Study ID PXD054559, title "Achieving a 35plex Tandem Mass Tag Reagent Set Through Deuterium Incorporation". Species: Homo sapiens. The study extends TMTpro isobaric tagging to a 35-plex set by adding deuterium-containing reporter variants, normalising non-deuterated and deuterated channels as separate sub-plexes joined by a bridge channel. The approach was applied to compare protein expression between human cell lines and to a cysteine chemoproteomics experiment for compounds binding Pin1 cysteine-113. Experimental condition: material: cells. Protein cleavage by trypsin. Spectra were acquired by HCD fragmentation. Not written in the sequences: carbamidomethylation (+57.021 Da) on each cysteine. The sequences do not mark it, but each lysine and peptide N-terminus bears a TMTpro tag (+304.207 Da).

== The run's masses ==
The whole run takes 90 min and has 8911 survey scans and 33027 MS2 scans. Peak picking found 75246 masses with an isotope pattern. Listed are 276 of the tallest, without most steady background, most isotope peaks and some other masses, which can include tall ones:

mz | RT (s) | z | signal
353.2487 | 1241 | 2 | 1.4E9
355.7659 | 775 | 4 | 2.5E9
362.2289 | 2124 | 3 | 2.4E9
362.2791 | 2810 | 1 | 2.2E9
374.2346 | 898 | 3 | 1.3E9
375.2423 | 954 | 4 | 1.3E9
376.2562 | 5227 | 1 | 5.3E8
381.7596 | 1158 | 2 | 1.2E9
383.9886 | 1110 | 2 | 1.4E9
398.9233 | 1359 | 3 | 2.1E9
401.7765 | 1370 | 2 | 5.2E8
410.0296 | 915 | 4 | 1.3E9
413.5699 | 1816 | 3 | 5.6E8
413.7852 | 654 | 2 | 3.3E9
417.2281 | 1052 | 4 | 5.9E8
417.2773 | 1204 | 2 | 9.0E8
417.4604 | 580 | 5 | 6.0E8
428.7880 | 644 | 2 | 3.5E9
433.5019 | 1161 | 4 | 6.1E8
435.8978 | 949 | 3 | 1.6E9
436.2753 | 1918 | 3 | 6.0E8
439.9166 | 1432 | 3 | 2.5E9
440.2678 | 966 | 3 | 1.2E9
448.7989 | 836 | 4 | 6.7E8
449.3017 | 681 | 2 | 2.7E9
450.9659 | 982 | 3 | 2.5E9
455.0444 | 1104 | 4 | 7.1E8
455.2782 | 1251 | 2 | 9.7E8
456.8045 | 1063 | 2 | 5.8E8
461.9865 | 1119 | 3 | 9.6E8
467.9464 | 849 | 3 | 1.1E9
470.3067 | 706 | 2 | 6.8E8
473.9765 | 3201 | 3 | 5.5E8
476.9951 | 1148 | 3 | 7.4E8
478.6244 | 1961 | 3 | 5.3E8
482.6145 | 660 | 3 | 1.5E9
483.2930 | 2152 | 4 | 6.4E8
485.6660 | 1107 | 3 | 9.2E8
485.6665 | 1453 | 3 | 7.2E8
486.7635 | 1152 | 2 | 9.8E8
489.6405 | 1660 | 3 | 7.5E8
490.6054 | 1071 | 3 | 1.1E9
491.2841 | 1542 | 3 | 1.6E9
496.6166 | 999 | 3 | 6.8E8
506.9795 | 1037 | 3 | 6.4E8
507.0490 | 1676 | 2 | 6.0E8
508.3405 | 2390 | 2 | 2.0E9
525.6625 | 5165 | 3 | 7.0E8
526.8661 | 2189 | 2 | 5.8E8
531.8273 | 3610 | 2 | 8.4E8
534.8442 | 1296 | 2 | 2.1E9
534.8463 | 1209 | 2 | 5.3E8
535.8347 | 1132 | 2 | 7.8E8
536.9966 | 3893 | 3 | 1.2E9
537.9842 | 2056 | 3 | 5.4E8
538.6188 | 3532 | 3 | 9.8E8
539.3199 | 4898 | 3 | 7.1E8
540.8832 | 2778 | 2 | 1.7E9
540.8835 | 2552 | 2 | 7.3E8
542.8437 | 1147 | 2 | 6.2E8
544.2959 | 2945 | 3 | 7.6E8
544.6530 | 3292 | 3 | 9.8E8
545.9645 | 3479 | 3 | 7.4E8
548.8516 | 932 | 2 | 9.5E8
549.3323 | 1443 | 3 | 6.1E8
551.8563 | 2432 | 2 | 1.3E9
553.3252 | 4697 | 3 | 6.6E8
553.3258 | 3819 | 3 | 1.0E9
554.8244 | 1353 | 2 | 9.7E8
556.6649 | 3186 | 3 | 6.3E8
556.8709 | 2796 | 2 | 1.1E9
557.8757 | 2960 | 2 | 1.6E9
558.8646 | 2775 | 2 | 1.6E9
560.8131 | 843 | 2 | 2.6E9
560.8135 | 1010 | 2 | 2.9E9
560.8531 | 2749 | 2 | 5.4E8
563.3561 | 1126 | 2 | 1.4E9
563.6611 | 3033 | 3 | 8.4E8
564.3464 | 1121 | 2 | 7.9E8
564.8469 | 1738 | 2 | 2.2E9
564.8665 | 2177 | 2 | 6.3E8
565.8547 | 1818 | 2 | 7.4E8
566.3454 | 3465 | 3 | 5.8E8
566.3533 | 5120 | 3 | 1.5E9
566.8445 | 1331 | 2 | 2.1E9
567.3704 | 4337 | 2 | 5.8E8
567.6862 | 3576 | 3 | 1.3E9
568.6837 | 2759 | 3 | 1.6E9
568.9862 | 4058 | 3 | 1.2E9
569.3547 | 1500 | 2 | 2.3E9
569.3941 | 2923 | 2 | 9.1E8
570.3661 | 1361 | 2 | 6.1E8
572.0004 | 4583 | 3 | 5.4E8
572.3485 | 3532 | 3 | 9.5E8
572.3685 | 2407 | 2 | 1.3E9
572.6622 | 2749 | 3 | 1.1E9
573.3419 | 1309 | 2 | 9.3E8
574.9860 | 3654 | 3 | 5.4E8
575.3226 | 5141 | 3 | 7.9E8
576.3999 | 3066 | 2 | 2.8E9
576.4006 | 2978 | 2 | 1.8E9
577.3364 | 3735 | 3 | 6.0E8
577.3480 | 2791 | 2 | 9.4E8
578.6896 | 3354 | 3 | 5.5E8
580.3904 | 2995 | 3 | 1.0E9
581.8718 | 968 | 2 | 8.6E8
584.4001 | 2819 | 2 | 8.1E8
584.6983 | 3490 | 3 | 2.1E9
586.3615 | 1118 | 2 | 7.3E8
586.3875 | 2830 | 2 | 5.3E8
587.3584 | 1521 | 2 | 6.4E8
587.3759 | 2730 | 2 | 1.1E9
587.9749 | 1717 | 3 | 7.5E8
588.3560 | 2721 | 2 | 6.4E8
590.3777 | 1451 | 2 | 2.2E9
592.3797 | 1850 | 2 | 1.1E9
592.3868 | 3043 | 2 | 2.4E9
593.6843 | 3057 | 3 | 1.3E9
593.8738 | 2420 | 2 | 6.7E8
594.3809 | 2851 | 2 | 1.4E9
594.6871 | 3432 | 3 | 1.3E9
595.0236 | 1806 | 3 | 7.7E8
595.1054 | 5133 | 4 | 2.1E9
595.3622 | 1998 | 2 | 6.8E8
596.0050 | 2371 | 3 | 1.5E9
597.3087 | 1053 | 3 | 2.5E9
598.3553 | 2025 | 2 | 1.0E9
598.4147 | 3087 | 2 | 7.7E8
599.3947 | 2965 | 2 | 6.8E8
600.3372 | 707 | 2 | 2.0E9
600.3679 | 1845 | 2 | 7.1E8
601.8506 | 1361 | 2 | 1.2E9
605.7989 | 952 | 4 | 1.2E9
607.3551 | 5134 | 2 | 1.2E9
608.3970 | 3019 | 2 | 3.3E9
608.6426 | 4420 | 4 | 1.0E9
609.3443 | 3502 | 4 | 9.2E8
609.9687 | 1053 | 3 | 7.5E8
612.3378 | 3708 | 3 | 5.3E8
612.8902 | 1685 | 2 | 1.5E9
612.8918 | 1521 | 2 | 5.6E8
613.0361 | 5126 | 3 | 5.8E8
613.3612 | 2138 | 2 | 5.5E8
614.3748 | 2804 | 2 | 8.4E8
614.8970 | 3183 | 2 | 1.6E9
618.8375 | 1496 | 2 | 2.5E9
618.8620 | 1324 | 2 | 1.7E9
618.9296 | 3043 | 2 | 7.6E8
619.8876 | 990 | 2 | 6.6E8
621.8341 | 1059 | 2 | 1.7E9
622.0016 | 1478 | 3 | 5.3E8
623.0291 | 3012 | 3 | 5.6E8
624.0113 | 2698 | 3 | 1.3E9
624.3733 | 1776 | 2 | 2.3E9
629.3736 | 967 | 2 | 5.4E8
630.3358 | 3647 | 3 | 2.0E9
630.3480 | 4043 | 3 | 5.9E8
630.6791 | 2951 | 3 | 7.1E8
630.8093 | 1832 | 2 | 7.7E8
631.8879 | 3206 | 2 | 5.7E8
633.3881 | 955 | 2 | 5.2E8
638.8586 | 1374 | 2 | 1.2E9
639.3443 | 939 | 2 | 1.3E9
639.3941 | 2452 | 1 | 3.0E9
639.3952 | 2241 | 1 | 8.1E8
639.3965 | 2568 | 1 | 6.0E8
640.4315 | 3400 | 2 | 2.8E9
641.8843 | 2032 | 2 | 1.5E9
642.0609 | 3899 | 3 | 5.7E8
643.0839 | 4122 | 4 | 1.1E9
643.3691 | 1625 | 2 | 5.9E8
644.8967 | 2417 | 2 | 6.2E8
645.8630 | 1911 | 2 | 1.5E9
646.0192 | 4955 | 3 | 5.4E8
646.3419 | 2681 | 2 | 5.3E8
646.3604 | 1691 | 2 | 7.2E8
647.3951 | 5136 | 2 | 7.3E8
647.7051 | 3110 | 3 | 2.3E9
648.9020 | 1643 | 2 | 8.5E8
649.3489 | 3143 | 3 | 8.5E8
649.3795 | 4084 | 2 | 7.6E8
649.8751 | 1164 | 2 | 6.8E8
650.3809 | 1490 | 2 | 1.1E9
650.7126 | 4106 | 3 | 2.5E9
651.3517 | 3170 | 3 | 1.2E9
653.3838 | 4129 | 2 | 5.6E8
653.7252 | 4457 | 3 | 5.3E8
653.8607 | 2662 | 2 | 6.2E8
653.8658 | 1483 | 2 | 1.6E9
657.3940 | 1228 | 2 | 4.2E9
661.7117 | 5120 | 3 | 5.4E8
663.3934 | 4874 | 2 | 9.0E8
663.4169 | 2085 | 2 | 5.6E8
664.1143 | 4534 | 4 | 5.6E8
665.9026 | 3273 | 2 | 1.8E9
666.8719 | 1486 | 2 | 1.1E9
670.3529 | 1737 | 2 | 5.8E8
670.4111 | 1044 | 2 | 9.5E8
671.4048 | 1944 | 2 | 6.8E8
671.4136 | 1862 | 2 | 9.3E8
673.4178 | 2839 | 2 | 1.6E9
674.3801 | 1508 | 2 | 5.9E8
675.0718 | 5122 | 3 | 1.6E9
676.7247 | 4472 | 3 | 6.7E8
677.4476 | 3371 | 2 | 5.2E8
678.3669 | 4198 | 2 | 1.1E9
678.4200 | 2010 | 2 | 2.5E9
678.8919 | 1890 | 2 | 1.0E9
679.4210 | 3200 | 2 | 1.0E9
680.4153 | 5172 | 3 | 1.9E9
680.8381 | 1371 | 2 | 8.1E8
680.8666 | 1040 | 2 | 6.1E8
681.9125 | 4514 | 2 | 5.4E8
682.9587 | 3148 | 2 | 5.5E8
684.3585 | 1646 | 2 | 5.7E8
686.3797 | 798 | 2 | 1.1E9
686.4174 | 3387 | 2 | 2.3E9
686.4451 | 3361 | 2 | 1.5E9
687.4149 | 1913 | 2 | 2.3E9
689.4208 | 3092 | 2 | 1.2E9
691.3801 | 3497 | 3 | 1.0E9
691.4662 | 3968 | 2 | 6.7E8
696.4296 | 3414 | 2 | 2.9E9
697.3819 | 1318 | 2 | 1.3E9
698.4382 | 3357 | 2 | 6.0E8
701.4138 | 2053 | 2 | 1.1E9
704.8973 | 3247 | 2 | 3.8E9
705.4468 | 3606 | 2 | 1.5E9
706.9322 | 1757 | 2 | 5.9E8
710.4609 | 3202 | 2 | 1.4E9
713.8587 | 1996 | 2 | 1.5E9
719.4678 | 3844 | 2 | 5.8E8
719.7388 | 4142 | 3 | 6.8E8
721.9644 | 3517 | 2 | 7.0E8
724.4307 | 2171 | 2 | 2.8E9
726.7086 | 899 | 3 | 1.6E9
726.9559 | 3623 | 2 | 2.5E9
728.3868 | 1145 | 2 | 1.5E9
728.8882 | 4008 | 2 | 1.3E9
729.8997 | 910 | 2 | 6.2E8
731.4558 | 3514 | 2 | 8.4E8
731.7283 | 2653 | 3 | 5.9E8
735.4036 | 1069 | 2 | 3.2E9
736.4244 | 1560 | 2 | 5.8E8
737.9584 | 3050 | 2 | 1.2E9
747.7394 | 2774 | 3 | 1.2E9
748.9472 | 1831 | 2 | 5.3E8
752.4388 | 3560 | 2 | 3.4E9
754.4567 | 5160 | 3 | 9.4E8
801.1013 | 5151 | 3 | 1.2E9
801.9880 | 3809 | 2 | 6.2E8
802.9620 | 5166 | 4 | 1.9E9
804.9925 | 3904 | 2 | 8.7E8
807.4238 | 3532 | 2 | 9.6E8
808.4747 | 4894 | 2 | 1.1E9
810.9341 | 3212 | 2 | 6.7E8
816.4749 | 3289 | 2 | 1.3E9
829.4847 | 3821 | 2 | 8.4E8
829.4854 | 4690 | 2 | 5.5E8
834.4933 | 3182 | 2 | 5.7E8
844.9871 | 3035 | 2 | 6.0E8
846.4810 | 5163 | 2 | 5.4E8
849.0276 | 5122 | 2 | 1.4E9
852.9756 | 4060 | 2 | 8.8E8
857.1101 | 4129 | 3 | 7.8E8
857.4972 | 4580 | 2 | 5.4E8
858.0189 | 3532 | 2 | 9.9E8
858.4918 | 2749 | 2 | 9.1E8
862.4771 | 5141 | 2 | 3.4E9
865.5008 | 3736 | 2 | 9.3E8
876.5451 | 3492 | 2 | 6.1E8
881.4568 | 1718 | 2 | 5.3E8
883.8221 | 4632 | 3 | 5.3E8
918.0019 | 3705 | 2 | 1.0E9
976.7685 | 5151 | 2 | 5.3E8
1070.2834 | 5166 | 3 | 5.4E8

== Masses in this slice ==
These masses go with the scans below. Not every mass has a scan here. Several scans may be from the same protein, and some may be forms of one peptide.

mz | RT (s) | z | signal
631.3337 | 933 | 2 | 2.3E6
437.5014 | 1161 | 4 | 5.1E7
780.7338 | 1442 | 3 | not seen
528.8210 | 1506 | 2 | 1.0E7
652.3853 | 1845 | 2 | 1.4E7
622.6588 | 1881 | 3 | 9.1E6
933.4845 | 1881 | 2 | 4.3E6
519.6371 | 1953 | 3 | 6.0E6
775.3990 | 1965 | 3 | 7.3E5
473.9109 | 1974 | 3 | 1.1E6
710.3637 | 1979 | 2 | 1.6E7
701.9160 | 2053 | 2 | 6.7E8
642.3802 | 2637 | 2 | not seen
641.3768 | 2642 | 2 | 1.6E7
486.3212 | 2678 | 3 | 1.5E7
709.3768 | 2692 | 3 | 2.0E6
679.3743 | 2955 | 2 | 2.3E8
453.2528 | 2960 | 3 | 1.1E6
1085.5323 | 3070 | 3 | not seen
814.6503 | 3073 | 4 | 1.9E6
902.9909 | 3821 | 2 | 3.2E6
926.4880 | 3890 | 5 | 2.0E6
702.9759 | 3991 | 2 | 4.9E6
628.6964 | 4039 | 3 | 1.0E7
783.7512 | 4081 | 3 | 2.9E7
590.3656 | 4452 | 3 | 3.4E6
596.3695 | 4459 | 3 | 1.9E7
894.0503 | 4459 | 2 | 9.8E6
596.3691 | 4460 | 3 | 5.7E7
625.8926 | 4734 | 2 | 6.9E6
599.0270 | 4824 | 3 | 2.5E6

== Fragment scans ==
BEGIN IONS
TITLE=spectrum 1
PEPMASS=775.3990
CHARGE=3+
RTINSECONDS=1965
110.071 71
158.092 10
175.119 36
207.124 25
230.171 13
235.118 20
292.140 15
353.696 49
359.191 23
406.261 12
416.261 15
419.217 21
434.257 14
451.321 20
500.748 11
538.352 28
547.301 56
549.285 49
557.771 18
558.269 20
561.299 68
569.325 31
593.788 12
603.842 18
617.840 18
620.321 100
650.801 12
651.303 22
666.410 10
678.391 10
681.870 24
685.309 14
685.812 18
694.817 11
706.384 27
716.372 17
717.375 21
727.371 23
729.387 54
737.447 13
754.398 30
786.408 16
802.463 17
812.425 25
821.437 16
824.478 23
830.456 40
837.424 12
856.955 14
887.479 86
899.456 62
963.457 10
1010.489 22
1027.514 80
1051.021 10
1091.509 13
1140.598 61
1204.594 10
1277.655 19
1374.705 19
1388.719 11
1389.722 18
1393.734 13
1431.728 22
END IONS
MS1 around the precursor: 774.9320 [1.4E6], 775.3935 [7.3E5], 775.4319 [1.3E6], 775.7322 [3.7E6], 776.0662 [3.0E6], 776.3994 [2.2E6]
Top hit: TYHMYNADSISAQSK, 99%
Matched peaks:
y1: 451.321
y2: 538.352
y3: 666.410
y4: 737.447
y5: 824.478
b1: 406.261
b2: 569.325
b3: 706.384
b3^2: 353.696
b4: 837.424
b4^2: 419.217
b5^2: 500.748
b6^2: 557.771
b8^2: 650.801
b9-H2O^2: 685.309
a3: 678.391
int(SISA): 359.191
immonium H: 110.071
b6^2 13C: 558.269
b9-H2O^2 13C: 685.812

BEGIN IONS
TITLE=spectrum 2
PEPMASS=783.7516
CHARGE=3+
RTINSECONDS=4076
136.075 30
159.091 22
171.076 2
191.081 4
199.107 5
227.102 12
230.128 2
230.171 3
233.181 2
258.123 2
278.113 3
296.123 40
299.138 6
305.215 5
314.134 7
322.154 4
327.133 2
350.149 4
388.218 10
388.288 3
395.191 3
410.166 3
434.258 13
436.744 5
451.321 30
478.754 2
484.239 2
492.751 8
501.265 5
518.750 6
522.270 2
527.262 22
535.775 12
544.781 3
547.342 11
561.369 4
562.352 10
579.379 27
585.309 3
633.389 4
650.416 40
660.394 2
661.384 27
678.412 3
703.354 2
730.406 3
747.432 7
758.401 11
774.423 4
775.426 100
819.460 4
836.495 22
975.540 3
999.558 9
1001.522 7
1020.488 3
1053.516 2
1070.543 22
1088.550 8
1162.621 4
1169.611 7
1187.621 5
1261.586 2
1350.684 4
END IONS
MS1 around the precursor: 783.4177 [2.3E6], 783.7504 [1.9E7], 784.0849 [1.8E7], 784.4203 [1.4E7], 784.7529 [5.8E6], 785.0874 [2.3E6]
Top hit: EINNPESVYYWAQK, 99%
Matched peaks:
y1: 451.321
y2: 579.379
y3: 650.416
y4: 836.495
y5: 999.558
y6: 1162.621
b1: 434.258
b2: 547.342
b3: 661.384
b4: 775.426
b6: 1001.522
b7: 1088.550
b8: 1187.621
b9: 1350.684
y2-H2O: 561.369
y2-NH3: 562.352
b4-NH3: 758.401
b7-H2O: 1070.543
b8-H2O: 1169.611
a3: 633.389
a4: 747.432
int(PE-CO): 199.107
int(PE): 227.102
int(WA-CO): 230.128
int(WA): 258.123
int(PES-H2O): 296.123
int(YY-CO): 299.138
int(PES): 314.134
int(YW-CO): 322.154
int(YY): 327.133
int(YW): 350.149
immonium Y: 136.075
immonium W: 159.091
cleaved tag: 305.215

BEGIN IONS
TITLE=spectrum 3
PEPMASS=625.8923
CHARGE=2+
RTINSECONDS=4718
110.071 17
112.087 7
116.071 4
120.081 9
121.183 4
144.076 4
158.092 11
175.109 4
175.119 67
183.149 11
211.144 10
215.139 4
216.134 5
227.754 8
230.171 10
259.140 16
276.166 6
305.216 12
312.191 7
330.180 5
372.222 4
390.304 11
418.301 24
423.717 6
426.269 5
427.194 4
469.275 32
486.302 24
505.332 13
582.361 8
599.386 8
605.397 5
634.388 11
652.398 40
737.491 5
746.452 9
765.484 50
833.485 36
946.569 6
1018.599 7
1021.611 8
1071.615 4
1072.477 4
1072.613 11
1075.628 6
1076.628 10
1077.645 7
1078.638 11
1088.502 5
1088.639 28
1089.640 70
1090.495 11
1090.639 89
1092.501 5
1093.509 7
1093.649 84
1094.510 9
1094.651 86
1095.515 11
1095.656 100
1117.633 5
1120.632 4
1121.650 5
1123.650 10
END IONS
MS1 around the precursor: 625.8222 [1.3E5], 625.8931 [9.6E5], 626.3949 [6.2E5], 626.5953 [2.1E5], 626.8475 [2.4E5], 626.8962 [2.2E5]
Top hit: ISFLPLTR, 99%
Matched peaks:
y1: 175.119
y2: 276.166
y4: 486.302
y5: 599.386
y6: 746.452
y7: 833.485
b1: 418.301
b2: 505.332
b3: 652.398
b4: 765.484
y1-NH3: 158.092
y2-NH3: 259.140
y3-NH3: 372.222
y4-NH3: 469.275
y5-NH3: 582.361
b3-H2O: 634.388
a1: 390.304
a4: 737.491
int(PLT): 312.191
immonium R-NH3: 112.087
immonium F: 120.081
cleaved tag: 305.216

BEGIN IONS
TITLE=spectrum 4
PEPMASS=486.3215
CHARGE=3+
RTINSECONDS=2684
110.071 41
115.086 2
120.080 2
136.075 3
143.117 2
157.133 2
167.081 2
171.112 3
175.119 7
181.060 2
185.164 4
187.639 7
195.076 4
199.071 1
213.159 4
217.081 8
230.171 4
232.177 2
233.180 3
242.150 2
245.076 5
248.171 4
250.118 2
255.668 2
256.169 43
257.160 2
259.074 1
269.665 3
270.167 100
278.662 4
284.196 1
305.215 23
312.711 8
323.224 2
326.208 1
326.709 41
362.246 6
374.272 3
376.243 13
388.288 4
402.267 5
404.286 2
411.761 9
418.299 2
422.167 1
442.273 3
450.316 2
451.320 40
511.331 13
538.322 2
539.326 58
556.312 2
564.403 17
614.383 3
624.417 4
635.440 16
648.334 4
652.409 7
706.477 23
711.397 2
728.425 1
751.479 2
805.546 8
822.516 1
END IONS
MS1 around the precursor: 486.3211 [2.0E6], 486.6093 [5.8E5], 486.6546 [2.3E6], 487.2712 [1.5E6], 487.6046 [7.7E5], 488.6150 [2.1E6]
Top hit: PHLVAALK, 99%
Matched peaks:
y1: 451.320
y2: 564.403
y3: 635.440
y4: 706.477
y5: 805.546
b1: 402.267
b2: 539.326
b2^2: 270.167
b3: 652.409
b3^2: 326.709
b4: 751.479
b4^2: 376.243
b5: 822.516
b5^2: 411.761
a1: 374.272
a2: 511.331
a3: 624.417
int(VA-CO): 143.117
int(VA): 171.112
int(LV-CO): 185.164
int(LV): 213.159
int(VAA): 242.150
int(LVA): 284.196
immonium H: 110.071
cleaved tag: 305.215

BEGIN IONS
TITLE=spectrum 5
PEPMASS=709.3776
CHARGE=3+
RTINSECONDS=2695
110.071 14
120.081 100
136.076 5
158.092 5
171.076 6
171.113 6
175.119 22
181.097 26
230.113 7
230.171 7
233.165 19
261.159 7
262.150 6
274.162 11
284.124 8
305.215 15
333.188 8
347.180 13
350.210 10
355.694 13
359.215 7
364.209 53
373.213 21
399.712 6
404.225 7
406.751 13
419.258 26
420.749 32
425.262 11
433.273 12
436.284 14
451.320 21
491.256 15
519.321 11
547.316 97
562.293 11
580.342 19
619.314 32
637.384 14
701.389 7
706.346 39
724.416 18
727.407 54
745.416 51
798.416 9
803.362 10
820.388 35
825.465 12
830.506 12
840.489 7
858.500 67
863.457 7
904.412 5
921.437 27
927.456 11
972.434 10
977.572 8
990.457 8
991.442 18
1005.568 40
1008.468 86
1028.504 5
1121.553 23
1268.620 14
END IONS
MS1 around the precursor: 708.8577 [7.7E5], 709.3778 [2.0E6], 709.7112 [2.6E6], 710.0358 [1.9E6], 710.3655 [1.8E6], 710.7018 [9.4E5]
Top hit: NQPTLFISTNSGASAASR, 99%
Matched peaks:
y1: 175.119
y2: 262.150
y3: 333.188
y4: 404.225
y5: 491.256
y6: 562.293
y7: 619.314
y8: 706.346
y9: 820.388
y10: 921.437
y11: 1008.468
y12: 1121.553
y13: 1268.620
b1: 419.258
b2: 547.316
b4: 745.416
b5: 858.500
b6: 1005.568
y1-NH3: 158.092
y9-NH3: 803.362
y10-NH3: 904.412
y11-H2O: 990.457
y11-NH3: 991.442
b4-H2O: 727.407
b5-H2O: 840.489
a2: 519.321
a5: 830.506
a6: 977.572
int(ASA): 230.113
int(LF-CO): 233.165
int(LF): 261.159
immonium F: 120.081
cleaved tag: 305.215

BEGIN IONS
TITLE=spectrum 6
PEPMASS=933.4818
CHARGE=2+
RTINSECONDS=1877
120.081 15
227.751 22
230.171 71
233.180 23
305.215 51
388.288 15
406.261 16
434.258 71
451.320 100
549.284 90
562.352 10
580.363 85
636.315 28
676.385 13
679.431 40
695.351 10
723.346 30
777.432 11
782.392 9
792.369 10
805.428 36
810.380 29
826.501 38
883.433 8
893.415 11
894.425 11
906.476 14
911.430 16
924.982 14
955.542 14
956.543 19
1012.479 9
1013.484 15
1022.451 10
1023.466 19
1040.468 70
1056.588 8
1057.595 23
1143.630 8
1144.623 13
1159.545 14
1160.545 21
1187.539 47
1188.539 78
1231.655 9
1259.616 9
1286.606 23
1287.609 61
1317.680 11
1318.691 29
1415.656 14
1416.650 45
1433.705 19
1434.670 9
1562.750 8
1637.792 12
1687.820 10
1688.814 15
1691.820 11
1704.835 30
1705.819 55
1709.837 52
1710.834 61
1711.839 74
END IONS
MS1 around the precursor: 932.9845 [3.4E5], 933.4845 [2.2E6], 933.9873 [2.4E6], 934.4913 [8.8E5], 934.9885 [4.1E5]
Top hit: EDSSSTEFVEK, 99%
Matched peaks:
y1: 451.320
y2: 580.363
y3: 679.431
y4: 826.501
y5: 955.542
y6: 1056.588
y7: 1143.630
y9: 1317.680
b1: 434.258
b2: 549.284
b3: 636.315
b4: 723.346
b5: 810.380
b6: 911.430
b7: 1040.468
b8: 1187.539
b9: 1286.606
b10: 1415.656
y2-H2O: 562.352
b5-H2O: 792.369
b6-H2O: 893.415
b7-H2O: 1022.451
a1: 406.261
a4: 695.351
a6: 883.433
a7: 1012.479
a8: 1159.545
immonium F: 120.081
cleaved tag: 305.215
b6-H2O 13C: 894.425

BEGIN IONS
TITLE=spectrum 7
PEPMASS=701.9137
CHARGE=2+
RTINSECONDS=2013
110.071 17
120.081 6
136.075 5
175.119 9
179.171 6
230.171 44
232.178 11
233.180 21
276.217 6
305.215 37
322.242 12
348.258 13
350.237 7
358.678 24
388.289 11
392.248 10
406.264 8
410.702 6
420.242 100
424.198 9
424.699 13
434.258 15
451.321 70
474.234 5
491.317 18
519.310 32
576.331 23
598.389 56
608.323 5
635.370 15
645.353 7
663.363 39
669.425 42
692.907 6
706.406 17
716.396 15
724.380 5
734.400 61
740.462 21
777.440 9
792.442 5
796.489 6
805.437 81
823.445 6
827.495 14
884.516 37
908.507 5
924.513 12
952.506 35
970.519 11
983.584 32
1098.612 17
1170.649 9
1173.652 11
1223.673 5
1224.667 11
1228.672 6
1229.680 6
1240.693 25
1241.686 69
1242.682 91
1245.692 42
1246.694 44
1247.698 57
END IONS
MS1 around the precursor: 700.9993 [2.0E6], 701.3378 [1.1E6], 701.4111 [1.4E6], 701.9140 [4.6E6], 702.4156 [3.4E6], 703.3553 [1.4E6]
Top hit: DVGSAAFK, 99%
Matched peaks:
y1: 451.321
y2: 598.389
y3: 669.425
y4: 740.462
y5: 827.495
y6: 884.516
y7: 983.584
b1: 420.242
b2: 519.310
b3: 576.331
b4: 663.363
b5: 734.400
b6: 805.437
b7: 952.506
b4-H2O: 645.353
b5-H2O: 716.396
a1: 392.248
a2: 491.317
a4: 635.370
a5: 706.406
a6: 777.440
a7: 924.513
parent-H2O^2: 692.907
immonium F: 120.081
cleaved tag: 305.215

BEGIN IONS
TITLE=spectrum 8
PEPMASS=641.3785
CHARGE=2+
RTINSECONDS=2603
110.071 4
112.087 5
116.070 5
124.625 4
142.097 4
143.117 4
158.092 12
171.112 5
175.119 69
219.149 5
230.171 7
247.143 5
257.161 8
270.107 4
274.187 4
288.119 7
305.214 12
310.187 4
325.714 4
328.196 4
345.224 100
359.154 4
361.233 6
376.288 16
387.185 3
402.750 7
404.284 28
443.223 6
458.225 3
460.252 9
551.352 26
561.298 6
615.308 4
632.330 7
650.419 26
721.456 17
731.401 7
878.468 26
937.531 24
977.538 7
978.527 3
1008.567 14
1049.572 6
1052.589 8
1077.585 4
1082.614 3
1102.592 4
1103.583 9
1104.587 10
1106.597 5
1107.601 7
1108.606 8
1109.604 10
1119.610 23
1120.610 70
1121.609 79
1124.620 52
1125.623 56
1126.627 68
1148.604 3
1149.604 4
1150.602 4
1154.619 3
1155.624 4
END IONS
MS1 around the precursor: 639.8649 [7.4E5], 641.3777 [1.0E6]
Top hit: VFVATDAVR, 99%
Matched peaks:
y1: 175.119
y2: 274.187
y3: 345.224
y4: 460.252
y5: 561.298
y6: 632.330
y7: 731.401
y8: 878.468
b1: 404.284
b2: 551.352
b3: 650.419
b4: 721.456
b6: 937.531
b7: 1008.567
y1-NH3: 158.092
y2-NH3: 257.161
y3-NH3: 328.196
y4-NH3: 443.223
y6-NH3: 615.308
a1: 376.288
int(VA-CO): 143.117
int(VA): 171.112
int(FV-CO): 219.149
int(FV): 247.143
int(ATD-H2O): 270.107
int(ATD): 288.119
int(ATDA): 359.154
int(VATD): 387.185
immonium R-NH3: 112.087
cleaved tag: 305.214

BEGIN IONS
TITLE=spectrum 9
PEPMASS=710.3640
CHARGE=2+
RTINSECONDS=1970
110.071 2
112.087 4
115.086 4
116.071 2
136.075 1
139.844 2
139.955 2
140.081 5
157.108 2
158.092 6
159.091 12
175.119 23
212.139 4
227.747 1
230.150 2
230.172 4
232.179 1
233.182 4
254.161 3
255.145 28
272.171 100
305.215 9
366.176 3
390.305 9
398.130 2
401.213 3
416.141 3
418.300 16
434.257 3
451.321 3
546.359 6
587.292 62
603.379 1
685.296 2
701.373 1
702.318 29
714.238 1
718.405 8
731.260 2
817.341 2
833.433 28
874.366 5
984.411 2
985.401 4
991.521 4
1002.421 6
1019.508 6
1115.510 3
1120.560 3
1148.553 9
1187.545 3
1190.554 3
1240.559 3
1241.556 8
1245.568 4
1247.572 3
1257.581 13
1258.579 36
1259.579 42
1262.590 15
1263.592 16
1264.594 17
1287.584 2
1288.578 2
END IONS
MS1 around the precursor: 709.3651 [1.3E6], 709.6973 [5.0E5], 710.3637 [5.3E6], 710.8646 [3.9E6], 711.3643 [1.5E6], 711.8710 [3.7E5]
Top hit: IQGDDWEPR, 99%
Matched peaks:
y1: 175.119
y2: 272.171
y3: 401.213
y4: 587.292
y5: 702.318
y6: 817.341
y7: 874.366
y8: 1002.421
b1: 418.300
b2: 546.359
b3: 603.379
b4: 718.405
b5: 833.433
b6: 1019.508
b7: 1148.553
y1-H2O: 157.108
y1-NH3: 158.092
y2-H2O: 254.161
y2-NH3: 255.145
y5-NH3: 685.296
y8-H2O: 984.411
y8-NH3: 985.401
b4-NH3: 701.373
a1: 390.305
a6: 991.521
a7: 1120.560
int(QGDD): 416.141
immonium R-NH3: 112.087
immonium W: 159.091
cleaved tag: 305.215

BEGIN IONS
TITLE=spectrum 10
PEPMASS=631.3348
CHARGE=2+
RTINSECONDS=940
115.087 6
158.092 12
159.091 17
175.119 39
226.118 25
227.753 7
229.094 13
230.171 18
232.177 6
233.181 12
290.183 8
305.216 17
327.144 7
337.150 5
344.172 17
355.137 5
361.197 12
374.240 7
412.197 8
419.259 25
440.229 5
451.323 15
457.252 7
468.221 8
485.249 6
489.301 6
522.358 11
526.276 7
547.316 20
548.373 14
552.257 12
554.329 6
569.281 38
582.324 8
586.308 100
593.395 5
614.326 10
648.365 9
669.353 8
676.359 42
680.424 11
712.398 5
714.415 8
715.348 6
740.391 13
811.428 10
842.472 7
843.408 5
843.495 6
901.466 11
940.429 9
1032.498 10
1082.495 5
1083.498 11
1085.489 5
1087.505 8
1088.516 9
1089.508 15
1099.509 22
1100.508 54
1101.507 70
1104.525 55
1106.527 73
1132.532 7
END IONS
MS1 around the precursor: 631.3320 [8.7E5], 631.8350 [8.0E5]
Top hit: NQEPQWR, 98%
Matched peaks:
y1: 175.119
y2: 361.197
y4: 586.308
y5: 715.348
y6: 843.408
b1: 419.259
b2: 547.316
b3: 676.359
b5: 901.466
y1-NH3: 158.092
y2-NH3: 344.172
y4-NH3: 569.281
a3: 648.365
int(PQW): 412.197
immonium W: 159.091
cleaved tag: 305.216

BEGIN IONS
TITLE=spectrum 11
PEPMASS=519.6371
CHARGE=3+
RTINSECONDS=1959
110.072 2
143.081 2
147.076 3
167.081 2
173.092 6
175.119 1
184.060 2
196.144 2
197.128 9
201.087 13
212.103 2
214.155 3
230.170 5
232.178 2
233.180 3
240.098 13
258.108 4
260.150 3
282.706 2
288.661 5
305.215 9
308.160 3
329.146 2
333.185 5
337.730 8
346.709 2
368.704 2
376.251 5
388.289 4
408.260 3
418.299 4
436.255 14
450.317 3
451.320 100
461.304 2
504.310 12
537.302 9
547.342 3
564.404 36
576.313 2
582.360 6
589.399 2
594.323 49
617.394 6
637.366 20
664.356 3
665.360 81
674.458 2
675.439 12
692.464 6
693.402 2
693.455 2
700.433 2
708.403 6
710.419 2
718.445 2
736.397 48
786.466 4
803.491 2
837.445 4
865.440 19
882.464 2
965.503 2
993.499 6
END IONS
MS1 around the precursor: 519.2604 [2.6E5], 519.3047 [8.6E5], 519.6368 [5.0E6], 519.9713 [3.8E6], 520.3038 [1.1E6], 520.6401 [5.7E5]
Top hit: AQLTEQMK, 99%
Matched peaks:
y1: 451.320
y2: 582.360
y3: 710.419
b1: 376.251
b2: 504.310
b3: 617.394
b4: 718.445
b4-H2O: 700.433
a3: 589.399
cleaved tag: 305.215

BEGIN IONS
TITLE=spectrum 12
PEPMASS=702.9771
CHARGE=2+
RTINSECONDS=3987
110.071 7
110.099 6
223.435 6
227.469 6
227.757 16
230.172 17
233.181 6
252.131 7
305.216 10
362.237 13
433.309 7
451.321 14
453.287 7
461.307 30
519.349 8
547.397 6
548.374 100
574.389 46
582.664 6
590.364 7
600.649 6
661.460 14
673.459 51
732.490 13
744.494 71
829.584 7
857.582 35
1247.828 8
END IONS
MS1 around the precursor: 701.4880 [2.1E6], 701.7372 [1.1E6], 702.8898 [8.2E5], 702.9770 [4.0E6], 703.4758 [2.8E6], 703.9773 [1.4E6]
Top hit: GVLVALPK, 99%
Matched peaks:
y1: 451.321
y2: 548.374
y3: 661.460
y4: 732.490
b1: 362.237
b2: 461.307
b3: 574.389
b4: 673.459
b5: 744.494
b6: 857.582
a2: 433.309
a6: 829.584
cleaved tag: 305.216

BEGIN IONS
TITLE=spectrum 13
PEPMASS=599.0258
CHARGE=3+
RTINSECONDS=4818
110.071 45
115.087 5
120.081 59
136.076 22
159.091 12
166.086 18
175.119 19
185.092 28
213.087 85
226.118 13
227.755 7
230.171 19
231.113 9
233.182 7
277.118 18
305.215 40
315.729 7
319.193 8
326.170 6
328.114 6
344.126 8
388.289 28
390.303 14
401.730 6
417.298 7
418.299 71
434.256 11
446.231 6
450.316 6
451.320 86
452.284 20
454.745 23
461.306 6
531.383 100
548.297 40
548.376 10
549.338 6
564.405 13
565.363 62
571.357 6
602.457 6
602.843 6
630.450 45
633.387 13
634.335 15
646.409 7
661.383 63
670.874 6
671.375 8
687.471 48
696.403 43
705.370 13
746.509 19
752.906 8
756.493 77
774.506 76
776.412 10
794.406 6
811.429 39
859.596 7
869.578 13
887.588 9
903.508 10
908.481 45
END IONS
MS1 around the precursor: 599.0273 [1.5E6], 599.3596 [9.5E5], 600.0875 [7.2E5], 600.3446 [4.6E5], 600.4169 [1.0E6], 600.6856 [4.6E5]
Top hit: LLVGSLPDMNK, 99%
Matched peaks:
y1: 451.320
y2: 565.363
y3: 696.403
y4: 811.429
y5: 908.481
y5^2: 454.745
b1: 418.299
b2: 531.383
b3: 630.450
b4: 687.471
b5: 774.506
b6: 887.588
y4-NH3: 794.406
y5-NH3^2: 446.231
b5-H2O: 756.493
b6-H2O: 869.578
a1: 390.303
a3: 602.457
a5: 746.509
a6: 859.596
int(PD-CO): 185.092
int(PD): 213.087
int(LPD): 326.170
int(PDM): 344.126
cleaved tag: 305.215

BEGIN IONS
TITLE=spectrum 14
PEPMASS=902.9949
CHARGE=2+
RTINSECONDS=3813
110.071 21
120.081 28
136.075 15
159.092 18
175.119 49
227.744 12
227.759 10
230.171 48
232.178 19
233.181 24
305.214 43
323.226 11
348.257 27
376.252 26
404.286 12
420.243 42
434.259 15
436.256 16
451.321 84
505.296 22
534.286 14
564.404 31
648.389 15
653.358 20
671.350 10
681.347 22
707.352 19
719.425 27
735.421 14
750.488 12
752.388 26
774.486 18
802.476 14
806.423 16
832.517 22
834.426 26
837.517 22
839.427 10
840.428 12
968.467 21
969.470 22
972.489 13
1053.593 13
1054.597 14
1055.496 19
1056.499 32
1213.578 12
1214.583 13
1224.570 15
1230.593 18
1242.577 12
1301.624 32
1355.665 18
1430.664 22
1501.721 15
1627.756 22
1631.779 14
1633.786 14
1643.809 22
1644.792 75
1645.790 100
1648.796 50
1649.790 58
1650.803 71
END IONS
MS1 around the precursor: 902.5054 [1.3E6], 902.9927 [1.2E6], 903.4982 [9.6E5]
Top hit: DNFASESWLK, 90%
Matched peaks:
y1: 451.321
y2: 564.404
y3: 750.488
y4: 837.517
y6: 1053.593
b1: 420.243
b2: 534.286
b3: 681.347
b4: 752.388
b5: 839.427
b6: 968.467
b7: 1055.496
a3: 653.358
immonium F: 120.081
immonium W: 159.092
cleaved tag: 305.214
b6 13C: 969.470
y6 13C: 1054.597

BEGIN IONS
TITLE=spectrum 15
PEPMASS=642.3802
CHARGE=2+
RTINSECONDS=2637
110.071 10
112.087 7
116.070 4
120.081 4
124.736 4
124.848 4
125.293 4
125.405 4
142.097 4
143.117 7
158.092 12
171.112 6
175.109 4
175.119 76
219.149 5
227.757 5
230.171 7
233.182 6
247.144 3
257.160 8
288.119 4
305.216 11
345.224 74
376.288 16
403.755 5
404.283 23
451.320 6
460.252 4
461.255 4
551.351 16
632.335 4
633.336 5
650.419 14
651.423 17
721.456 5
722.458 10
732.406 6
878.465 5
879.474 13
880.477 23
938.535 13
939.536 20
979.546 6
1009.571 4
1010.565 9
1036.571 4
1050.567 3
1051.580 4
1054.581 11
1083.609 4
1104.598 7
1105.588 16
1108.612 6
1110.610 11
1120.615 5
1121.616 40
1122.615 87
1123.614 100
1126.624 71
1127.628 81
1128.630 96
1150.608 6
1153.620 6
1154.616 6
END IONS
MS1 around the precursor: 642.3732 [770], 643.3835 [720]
Top hit: VFVATDAVR as its M+2 isotope, 99%
Matched peaks:
y1: 175.119
y3: 345.224
y4: 460.252
y6: 632.335
y8: 878.465
b1: 404.283
b2: 551.351
b3: 650.419
b4: 721.456
y1-NH3: 158.092
y2-NH3: 257.160
a1: 376.288
int(ATD): 288.119
immonium R-NH3: 112.087
immonium F: 120.081
cleaved tag: 305.216
y6 13C: 633.336
b3 13C: 651.423
b4 13C: 722.458
y8 13C: 879.474
y8 13C2: 880.477

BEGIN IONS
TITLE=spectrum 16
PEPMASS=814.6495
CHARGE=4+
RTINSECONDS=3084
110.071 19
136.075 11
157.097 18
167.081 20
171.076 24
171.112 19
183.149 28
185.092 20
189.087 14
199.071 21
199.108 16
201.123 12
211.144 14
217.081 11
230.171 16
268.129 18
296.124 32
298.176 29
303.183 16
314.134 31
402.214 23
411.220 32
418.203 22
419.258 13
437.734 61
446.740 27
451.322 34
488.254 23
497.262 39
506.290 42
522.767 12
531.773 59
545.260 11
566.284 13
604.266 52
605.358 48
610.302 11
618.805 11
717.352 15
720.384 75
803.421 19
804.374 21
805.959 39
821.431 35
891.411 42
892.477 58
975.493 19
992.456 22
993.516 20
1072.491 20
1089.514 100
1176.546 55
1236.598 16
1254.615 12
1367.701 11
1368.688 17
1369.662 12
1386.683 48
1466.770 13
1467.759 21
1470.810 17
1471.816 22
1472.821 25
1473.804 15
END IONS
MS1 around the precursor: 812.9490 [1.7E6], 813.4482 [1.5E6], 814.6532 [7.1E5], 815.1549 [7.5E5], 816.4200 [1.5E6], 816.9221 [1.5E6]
Top hit: NSVDTATSSSLSTPSEPLSPTSSLGEERN as its M+1 isotope, 99%
Matched peaks:
y3: 418.203
y5: 604.266
y6: 717.352
y7: 804.374
y8: 891.411
y9: 992.456
y10: 1089.514
y10^2: 545.260
y11: 1176.546
y13: 1386.683
b1: 419.258
b2: 506.290
b3: 605.358
b4: 720.384
b5: 821.431
b6: 892.477
b7: 993.516
b10: 1254.615
b11: 1367.701
y10-NH3: 1072.491
y13-H2O: 1368.688
y13-NH3: 1369.662
b5-H2O: 803.421
b7-H2O: 975.493
b10-H2O: 1236.598
int(PS-CO): 157.097
int(PS-H2O): 167.081
int(TS-H2O): 171.076
int(LG): 171.112
int(PL-CO): 183.149
int(PS): 185.092
int(TS): 189.087
int(DT-H2O): 199.071
int(TP): 199.108
int(SL): 201.123
int(PL): 211.144
int(DT): 217.081
int(PSE-H2O): 296.124
int(PLS): 298.176
int(PSE): 314.134

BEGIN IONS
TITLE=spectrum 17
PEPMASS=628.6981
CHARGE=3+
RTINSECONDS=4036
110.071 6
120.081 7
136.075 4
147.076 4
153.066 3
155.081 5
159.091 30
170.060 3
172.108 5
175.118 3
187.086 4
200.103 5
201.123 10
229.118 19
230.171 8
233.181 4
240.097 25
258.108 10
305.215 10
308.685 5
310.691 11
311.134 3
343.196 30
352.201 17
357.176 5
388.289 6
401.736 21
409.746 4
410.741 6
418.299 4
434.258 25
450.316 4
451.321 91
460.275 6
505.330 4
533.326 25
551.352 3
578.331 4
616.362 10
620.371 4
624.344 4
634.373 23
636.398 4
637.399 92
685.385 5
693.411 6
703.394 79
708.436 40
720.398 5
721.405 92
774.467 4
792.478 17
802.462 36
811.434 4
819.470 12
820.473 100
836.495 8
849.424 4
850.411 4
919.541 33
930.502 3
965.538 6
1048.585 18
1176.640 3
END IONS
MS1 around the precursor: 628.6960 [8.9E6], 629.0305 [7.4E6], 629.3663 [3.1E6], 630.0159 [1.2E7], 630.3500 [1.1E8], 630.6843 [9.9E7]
Top hit: EVTSVVEQAWK, 99%
Matched peaks:
y1: 451.321
y2: 637.399
y3: 708.436
y4: 836.495
y5: 965.538
b1: 434.258
b2: 533.326
b3: 634.373
b4: 721.405
b5: 820.473
b6: 919.541
b7: 1048.585
b8: 1176.640
y2-NH3: 620.371
y2-NH3^2: 310.691
y4-NH3: 819.470
b3-H2O: 616.362
b4-H2O: 703.394
b5-H2O: 802.462
a2: 505.330
a4: 693.411
a5: 792.478
int(QA-CO): 172.108
int(QA): 200.103
int(VT): 201.123
int(VE): 229.118
int(EQ-H2O): 240.097
int(EQ): 258.108
int(VEQ): 357.176
immonium W: 159.091
cleaved tag: 305.215

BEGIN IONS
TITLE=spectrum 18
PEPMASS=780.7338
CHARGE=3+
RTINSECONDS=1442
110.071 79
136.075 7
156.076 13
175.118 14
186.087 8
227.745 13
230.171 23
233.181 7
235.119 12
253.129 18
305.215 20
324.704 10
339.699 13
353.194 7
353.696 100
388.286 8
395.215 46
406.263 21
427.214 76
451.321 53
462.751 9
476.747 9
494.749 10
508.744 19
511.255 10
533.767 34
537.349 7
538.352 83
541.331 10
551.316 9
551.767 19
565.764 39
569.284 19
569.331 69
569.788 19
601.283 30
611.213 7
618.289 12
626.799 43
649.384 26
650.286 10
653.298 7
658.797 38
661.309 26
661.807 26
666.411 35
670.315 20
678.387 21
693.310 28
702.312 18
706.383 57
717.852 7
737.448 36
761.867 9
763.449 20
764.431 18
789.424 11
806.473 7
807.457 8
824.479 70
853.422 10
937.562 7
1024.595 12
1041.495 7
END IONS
Relative to scan 1, this peptide measures about 16.00 Da heavier. The peaks in common include that scan's b2, b3, b3^2, y1, y2, y3, y4 and y5. Shifted by that mass, divided by the ion's charge: scan 1's b4 to 853.422, b4^2 to 427.214, b5^2 to 508.744, b6^2 to 565.764, b8^2 to 658.797.
Top hit: TYHM(ox)YNADSISAQSK, 99%
Matched peaks:
y1: 451.321
y2: 538.352
y3: 666.411
y4: 737.448
y5: 824.479
y6: 937.562
y7: 1024.595
b1: 406.263
b2: 569.331
b3: 706.383
b3^2: 353.696
b4: 853.422
b4^2: 427.214
b5^2: 508.744
b6^2: 565.764
b7^2: 601.283
b8^2: 658.797
b9^2: 702.312
y3-NH3: 649.384
y3-H2O^2: 324.704
y5-H2O: 806.473
y5-NH3: 807.457
b2-H2O: 551.316
b4-CH4SO: 789.424
b8-NH3^2: 650.286
b9-H2O^2: 693.310
a2: 541.331
a3: 678.387
int(NA): 186.087
immonium H: 110.071
immonium Y: 136.075
cleaved tag: 305.215

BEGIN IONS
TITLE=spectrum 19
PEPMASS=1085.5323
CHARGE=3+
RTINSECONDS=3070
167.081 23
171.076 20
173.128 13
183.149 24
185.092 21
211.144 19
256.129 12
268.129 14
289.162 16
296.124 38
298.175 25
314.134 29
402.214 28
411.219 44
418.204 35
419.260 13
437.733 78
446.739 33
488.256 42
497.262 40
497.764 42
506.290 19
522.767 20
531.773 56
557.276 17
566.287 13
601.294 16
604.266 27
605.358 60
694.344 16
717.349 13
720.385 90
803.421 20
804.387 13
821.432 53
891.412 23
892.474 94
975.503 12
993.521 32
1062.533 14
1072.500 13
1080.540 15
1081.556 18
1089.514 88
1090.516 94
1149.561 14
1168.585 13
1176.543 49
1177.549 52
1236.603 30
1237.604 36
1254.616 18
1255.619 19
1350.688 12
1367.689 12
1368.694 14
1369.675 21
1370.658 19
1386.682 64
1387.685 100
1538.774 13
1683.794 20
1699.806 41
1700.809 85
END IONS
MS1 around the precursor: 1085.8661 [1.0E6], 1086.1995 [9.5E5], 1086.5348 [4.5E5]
Top hit: NSVDTATSSSLSTPSEPLSPTSSLGEERN, 99%
Matched peaks:
y2: 289.162
y3: 418.204
y5: 604.266
y6: 717.349
y7: 804.387
y8: 891.412
y10: 1089.514
y11: 1176.543
y13: 1386.682
y16: 1699.806
b1: 419.260
b2: 506.290
b3: 605.358
b4: 720.385
b5: 821.432
b6: 892.474
b7: 993.521
b8: 1080.540
b10: 1254.616
b11: 1367.689
y10-NH3: 1072.500
y13-H2O: 1368.694
y13-NH3: 1369.675
b5-H2O: 803.421
b7-H2O: 975.503
b8-H2O: 1062.533
b9-H2O: 1149.561
b10-H2O: 1236.603
b10-NH3: 1237.604
b11-NH3: 1350.688
b13-NH3: 1538.774
int(PS-H2O): 167.081
int(PL-CO): 183.149
int(PS): 185.092
int(PL): 211.144
int(PSE-H2O): 296.124
int(PLS): 298.175
int(PSE): 314.134
y10 13C: 1090.516
y11 13C: 1177.549
b10 13C: 1255.619
y13 13C: 1387.685

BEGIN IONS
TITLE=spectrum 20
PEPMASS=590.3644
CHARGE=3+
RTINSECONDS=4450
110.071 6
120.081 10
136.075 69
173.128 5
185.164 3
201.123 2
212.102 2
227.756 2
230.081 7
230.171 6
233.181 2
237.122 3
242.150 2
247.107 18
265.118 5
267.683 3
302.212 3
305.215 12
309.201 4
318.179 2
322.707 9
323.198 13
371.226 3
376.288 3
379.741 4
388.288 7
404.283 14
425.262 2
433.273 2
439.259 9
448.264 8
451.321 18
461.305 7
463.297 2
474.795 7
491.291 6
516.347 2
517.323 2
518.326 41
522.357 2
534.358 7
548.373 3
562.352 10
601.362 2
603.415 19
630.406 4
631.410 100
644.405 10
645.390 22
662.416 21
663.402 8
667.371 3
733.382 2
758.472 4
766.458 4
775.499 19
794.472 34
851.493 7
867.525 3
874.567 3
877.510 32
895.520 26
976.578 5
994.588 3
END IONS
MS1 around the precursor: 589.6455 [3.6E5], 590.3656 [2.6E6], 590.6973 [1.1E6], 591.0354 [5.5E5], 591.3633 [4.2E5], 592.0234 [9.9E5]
Top hit: VGGIYTVLQT(-h2o)K, 85% / none of these, 15%
Matched peaks:
y1: 451.321
y2: 534.358
y2^2: 267.683
y3: 662.416
y4: 775.499
y5: 874.567
b1: 404.283
b2: 461.305
b3: 518.326
b4: 631.410
b5: 794.472
b6: 895.520
b7: 994.588
y2-H2O: 516.347
y3-H2O: 644.405
y3-NH3: 645.390
y3-H2O^2: 322.707
y3-NH3^2: 323.198
y4-NH3: 758.472
y4-NH3^2: 379.741
b6-H2O: 877.510
b7-H2O: 976.578
a1: 376.288
a4: 603.415
a6: 867.525
int(TV-CO): 173.128
int(TV): 201.123
int(QT(-h2o)): 212.102
int(YT-CO): 237.122
int(LQ): 242.150
int(YT-H2O): 247.107
int(YT): 265.118
immonium Y: 136.075
cleaved tag: 305.215

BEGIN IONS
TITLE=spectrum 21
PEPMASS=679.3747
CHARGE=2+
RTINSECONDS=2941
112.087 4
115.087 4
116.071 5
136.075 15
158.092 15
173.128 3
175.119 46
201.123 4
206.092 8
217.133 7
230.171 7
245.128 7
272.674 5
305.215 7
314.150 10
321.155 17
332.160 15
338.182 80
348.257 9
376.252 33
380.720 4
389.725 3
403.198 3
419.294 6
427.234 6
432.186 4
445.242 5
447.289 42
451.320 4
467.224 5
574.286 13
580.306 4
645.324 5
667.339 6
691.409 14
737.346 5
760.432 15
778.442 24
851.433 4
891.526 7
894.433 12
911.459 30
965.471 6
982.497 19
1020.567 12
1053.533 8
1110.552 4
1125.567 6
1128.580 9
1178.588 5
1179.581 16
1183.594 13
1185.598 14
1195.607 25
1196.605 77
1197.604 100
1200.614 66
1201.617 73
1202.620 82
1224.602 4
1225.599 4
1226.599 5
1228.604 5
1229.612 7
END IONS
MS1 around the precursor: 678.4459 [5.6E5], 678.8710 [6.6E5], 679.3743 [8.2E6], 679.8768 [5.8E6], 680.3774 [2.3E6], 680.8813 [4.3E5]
Top hit: AAPFSLEYR, 99%
Matched peaks:
y1: 175.119
y2: 338.182
y3: 467.224
y4: 580.306
y5: 667.339
y7: 911.459
y8: 982.497
b1: 376.252
b2: 447.289
b4: 691.409
b5: 778.442
b6: 891.526
b7: 1020.567
y1-NH3: 158.092
y2-NH3: 321.155
y7-NH3: 894.433
y8-NH3: 965.471
b5-H2O: 760.432
a1: 348.257
a2: 419.294
int(PFS-H2O): 314.150
int(PFS): 332.160
int(APFS): 403.198
int(PFSL): 445.242
int(PFSLE): 574.286
int(PFSLEY): 737.346
immonium R-NH3: 112.087
immonium Y: 136.075
cleaved tag: 305.215

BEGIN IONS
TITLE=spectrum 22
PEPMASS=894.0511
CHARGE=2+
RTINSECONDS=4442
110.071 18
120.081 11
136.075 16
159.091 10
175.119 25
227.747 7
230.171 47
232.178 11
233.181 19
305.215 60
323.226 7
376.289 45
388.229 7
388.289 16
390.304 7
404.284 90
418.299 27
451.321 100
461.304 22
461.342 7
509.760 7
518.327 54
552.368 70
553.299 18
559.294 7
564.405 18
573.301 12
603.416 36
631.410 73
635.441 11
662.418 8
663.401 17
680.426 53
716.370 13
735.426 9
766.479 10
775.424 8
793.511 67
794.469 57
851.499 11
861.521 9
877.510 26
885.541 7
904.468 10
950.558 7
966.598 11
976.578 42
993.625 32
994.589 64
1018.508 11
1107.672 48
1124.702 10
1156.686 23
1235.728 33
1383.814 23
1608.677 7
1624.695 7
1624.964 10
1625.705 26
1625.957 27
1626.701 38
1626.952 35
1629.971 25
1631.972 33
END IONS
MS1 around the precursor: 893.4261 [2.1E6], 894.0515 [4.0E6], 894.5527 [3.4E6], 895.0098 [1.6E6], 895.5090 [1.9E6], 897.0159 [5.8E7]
Compared with scan 20, the neutral mass is about 18.02 Da heavier. Shared peaks include scan 20's b1, b2, b3, b4, b5, b7 and y1. Moved by the same mass: that scan's y2 to 552.368, y3 to 680.426, y4 to 793.511.
Top hit: VGGIYTVLQTK, 85% / VGGIYTVIQTK, 10%
The I/L forms fit the peaks equally well.
Matched peaks, taking the likeliest candidate:
y1: 451.321
y2: 552.368
y3: 680.426
y4: 793.511
y6: 993.625
y7: 1156.686
y10: 1383.814
b1: 404.284
b2: 461.304
b3: 518.327
b4: 631.410
b5: 794.469
b7: 994.589
b8: 1107.672
b9: 1235.728
y3-H2O: 662.418
y3-NH3: 663.401
b6-H2O: 877.510
b7-H2O: 976.578
a1: 376.289
a4: 603.416
a5: 766.479
a7: 966.598
parent-NH3^2: 885.541
immonium Y: 136.075
cleaved tag: 305.215

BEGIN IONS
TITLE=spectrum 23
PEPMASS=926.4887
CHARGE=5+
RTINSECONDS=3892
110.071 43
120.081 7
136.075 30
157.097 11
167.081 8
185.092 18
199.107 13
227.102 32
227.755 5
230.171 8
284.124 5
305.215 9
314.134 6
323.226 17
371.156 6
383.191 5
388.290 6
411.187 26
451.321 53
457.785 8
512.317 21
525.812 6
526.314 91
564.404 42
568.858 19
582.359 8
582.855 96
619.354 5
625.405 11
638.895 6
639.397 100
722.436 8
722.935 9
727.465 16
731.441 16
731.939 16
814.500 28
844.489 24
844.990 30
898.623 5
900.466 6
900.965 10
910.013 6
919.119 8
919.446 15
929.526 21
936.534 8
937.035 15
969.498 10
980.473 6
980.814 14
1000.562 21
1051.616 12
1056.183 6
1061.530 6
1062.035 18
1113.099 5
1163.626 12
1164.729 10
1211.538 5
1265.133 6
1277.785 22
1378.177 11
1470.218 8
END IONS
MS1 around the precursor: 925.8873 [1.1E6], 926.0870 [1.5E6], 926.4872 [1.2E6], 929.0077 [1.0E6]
Top hit: not identified

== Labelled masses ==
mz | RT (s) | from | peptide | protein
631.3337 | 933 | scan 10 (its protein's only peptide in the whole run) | NQEPQWR | SLC4A2 (rests on one peptide)
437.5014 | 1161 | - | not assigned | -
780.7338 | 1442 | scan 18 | TYHM(ox)YNADSISAQSK | SRGAP2 (or a close relative)
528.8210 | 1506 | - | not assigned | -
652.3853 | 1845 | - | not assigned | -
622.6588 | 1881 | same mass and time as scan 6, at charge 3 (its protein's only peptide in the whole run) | EDSSSTEFVEK | SNX2 (rests on one peptide)
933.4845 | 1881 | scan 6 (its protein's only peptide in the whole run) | EDSSSTEFVEK | SNX2 (rests on one peptide)
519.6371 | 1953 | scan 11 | AQLTEQMK | SRGAP2 (or a close relative)
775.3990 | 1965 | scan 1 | TYHMYNADSISAQSK | SRGAP2 (or a close relative)
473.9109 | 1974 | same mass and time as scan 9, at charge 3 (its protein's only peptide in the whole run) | IQGDDWEPR | BAG3 (rests on one peptide)
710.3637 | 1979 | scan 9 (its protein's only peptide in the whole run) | IQGDDWEPR | BAG3 (rests on one peptide)
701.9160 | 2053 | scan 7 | DVGSAAFK | SACS
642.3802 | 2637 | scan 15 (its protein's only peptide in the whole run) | VFVATDAVR as its M+2 isotope | POFUT2 (rests on one peptide)
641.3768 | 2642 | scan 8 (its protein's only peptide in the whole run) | VFVATDAVR | POFUT2 (rests on one peptide)
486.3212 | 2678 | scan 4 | PHLVAALK | SACS
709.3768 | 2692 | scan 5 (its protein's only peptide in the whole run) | NQPTLFISTNSGASAASR | TAB2 (rests on one peptide)
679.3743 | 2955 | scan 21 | AAPFSLEYR | PPA1
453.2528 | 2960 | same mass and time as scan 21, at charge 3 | AAPFSLEYR | PPA1
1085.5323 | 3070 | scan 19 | NSVDTATSSSLSTPSEPLSPTSSLGEERN | GYS1
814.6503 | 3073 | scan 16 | NSVDTATSSSLSTPSEPLSPTSSLGEERN as its M+1 isotope | GYS1
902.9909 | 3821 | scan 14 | DNFASESWLK | SACS
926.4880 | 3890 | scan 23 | not assigned | -
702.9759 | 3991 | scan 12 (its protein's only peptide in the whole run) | GVLVALPK | RNF10 (rests on one peptide)
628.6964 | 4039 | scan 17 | EVTSVVEQAWK | SACS
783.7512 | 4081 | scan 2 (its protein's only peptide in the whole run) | EINNPESVYYWAQK | DHPS (rests on one peptide)
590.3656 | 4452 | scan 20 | VGGIYTVLQT(-h2o)K | GYS1 (or a close relative)
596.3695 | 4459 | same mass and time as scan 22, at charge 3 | VGGIYTVLQTK | GYS1 (or a close relative)
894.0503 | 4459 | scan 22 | VGGIYTVLQTK | GYS1 (or a close relative)
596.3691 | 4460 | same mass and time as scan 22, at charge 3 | VGGIYTVLQTK | GYS1 (or a close relative)
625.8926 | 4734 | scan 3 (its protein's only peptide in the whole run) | ISFLPLTR | KSR1 (rests on one peptide)
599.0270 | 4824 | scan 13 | LLVGSLPDMNK | GYS1

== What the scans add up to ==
- Scans 1, 11 and 18: 2 peptides of SLIT-ROBO Rho GTPase-activating protein 2 (SRGAP2, O75044). These scans cover residues 26-33 and 166-180 of its 1071 residues. Each could also come from a close relative.
- Scans 4, 7, 14 and 17: 4 peptides of Sacsin (SACS, Q9NZJ4). These scans cover residues 715-722, 2003-2010, 3236-3245 and 4309-4319 of its 4579 residues.
- Scans 13, 16, 19, 20 and 22: 3 peptides of Glycogen [starch] synthase, muscle (GYS1, P13807). These scans cover residues 40-50, 408-418 and 709-737 of its 737 residues. 1 of the peptides could also come from a close relative.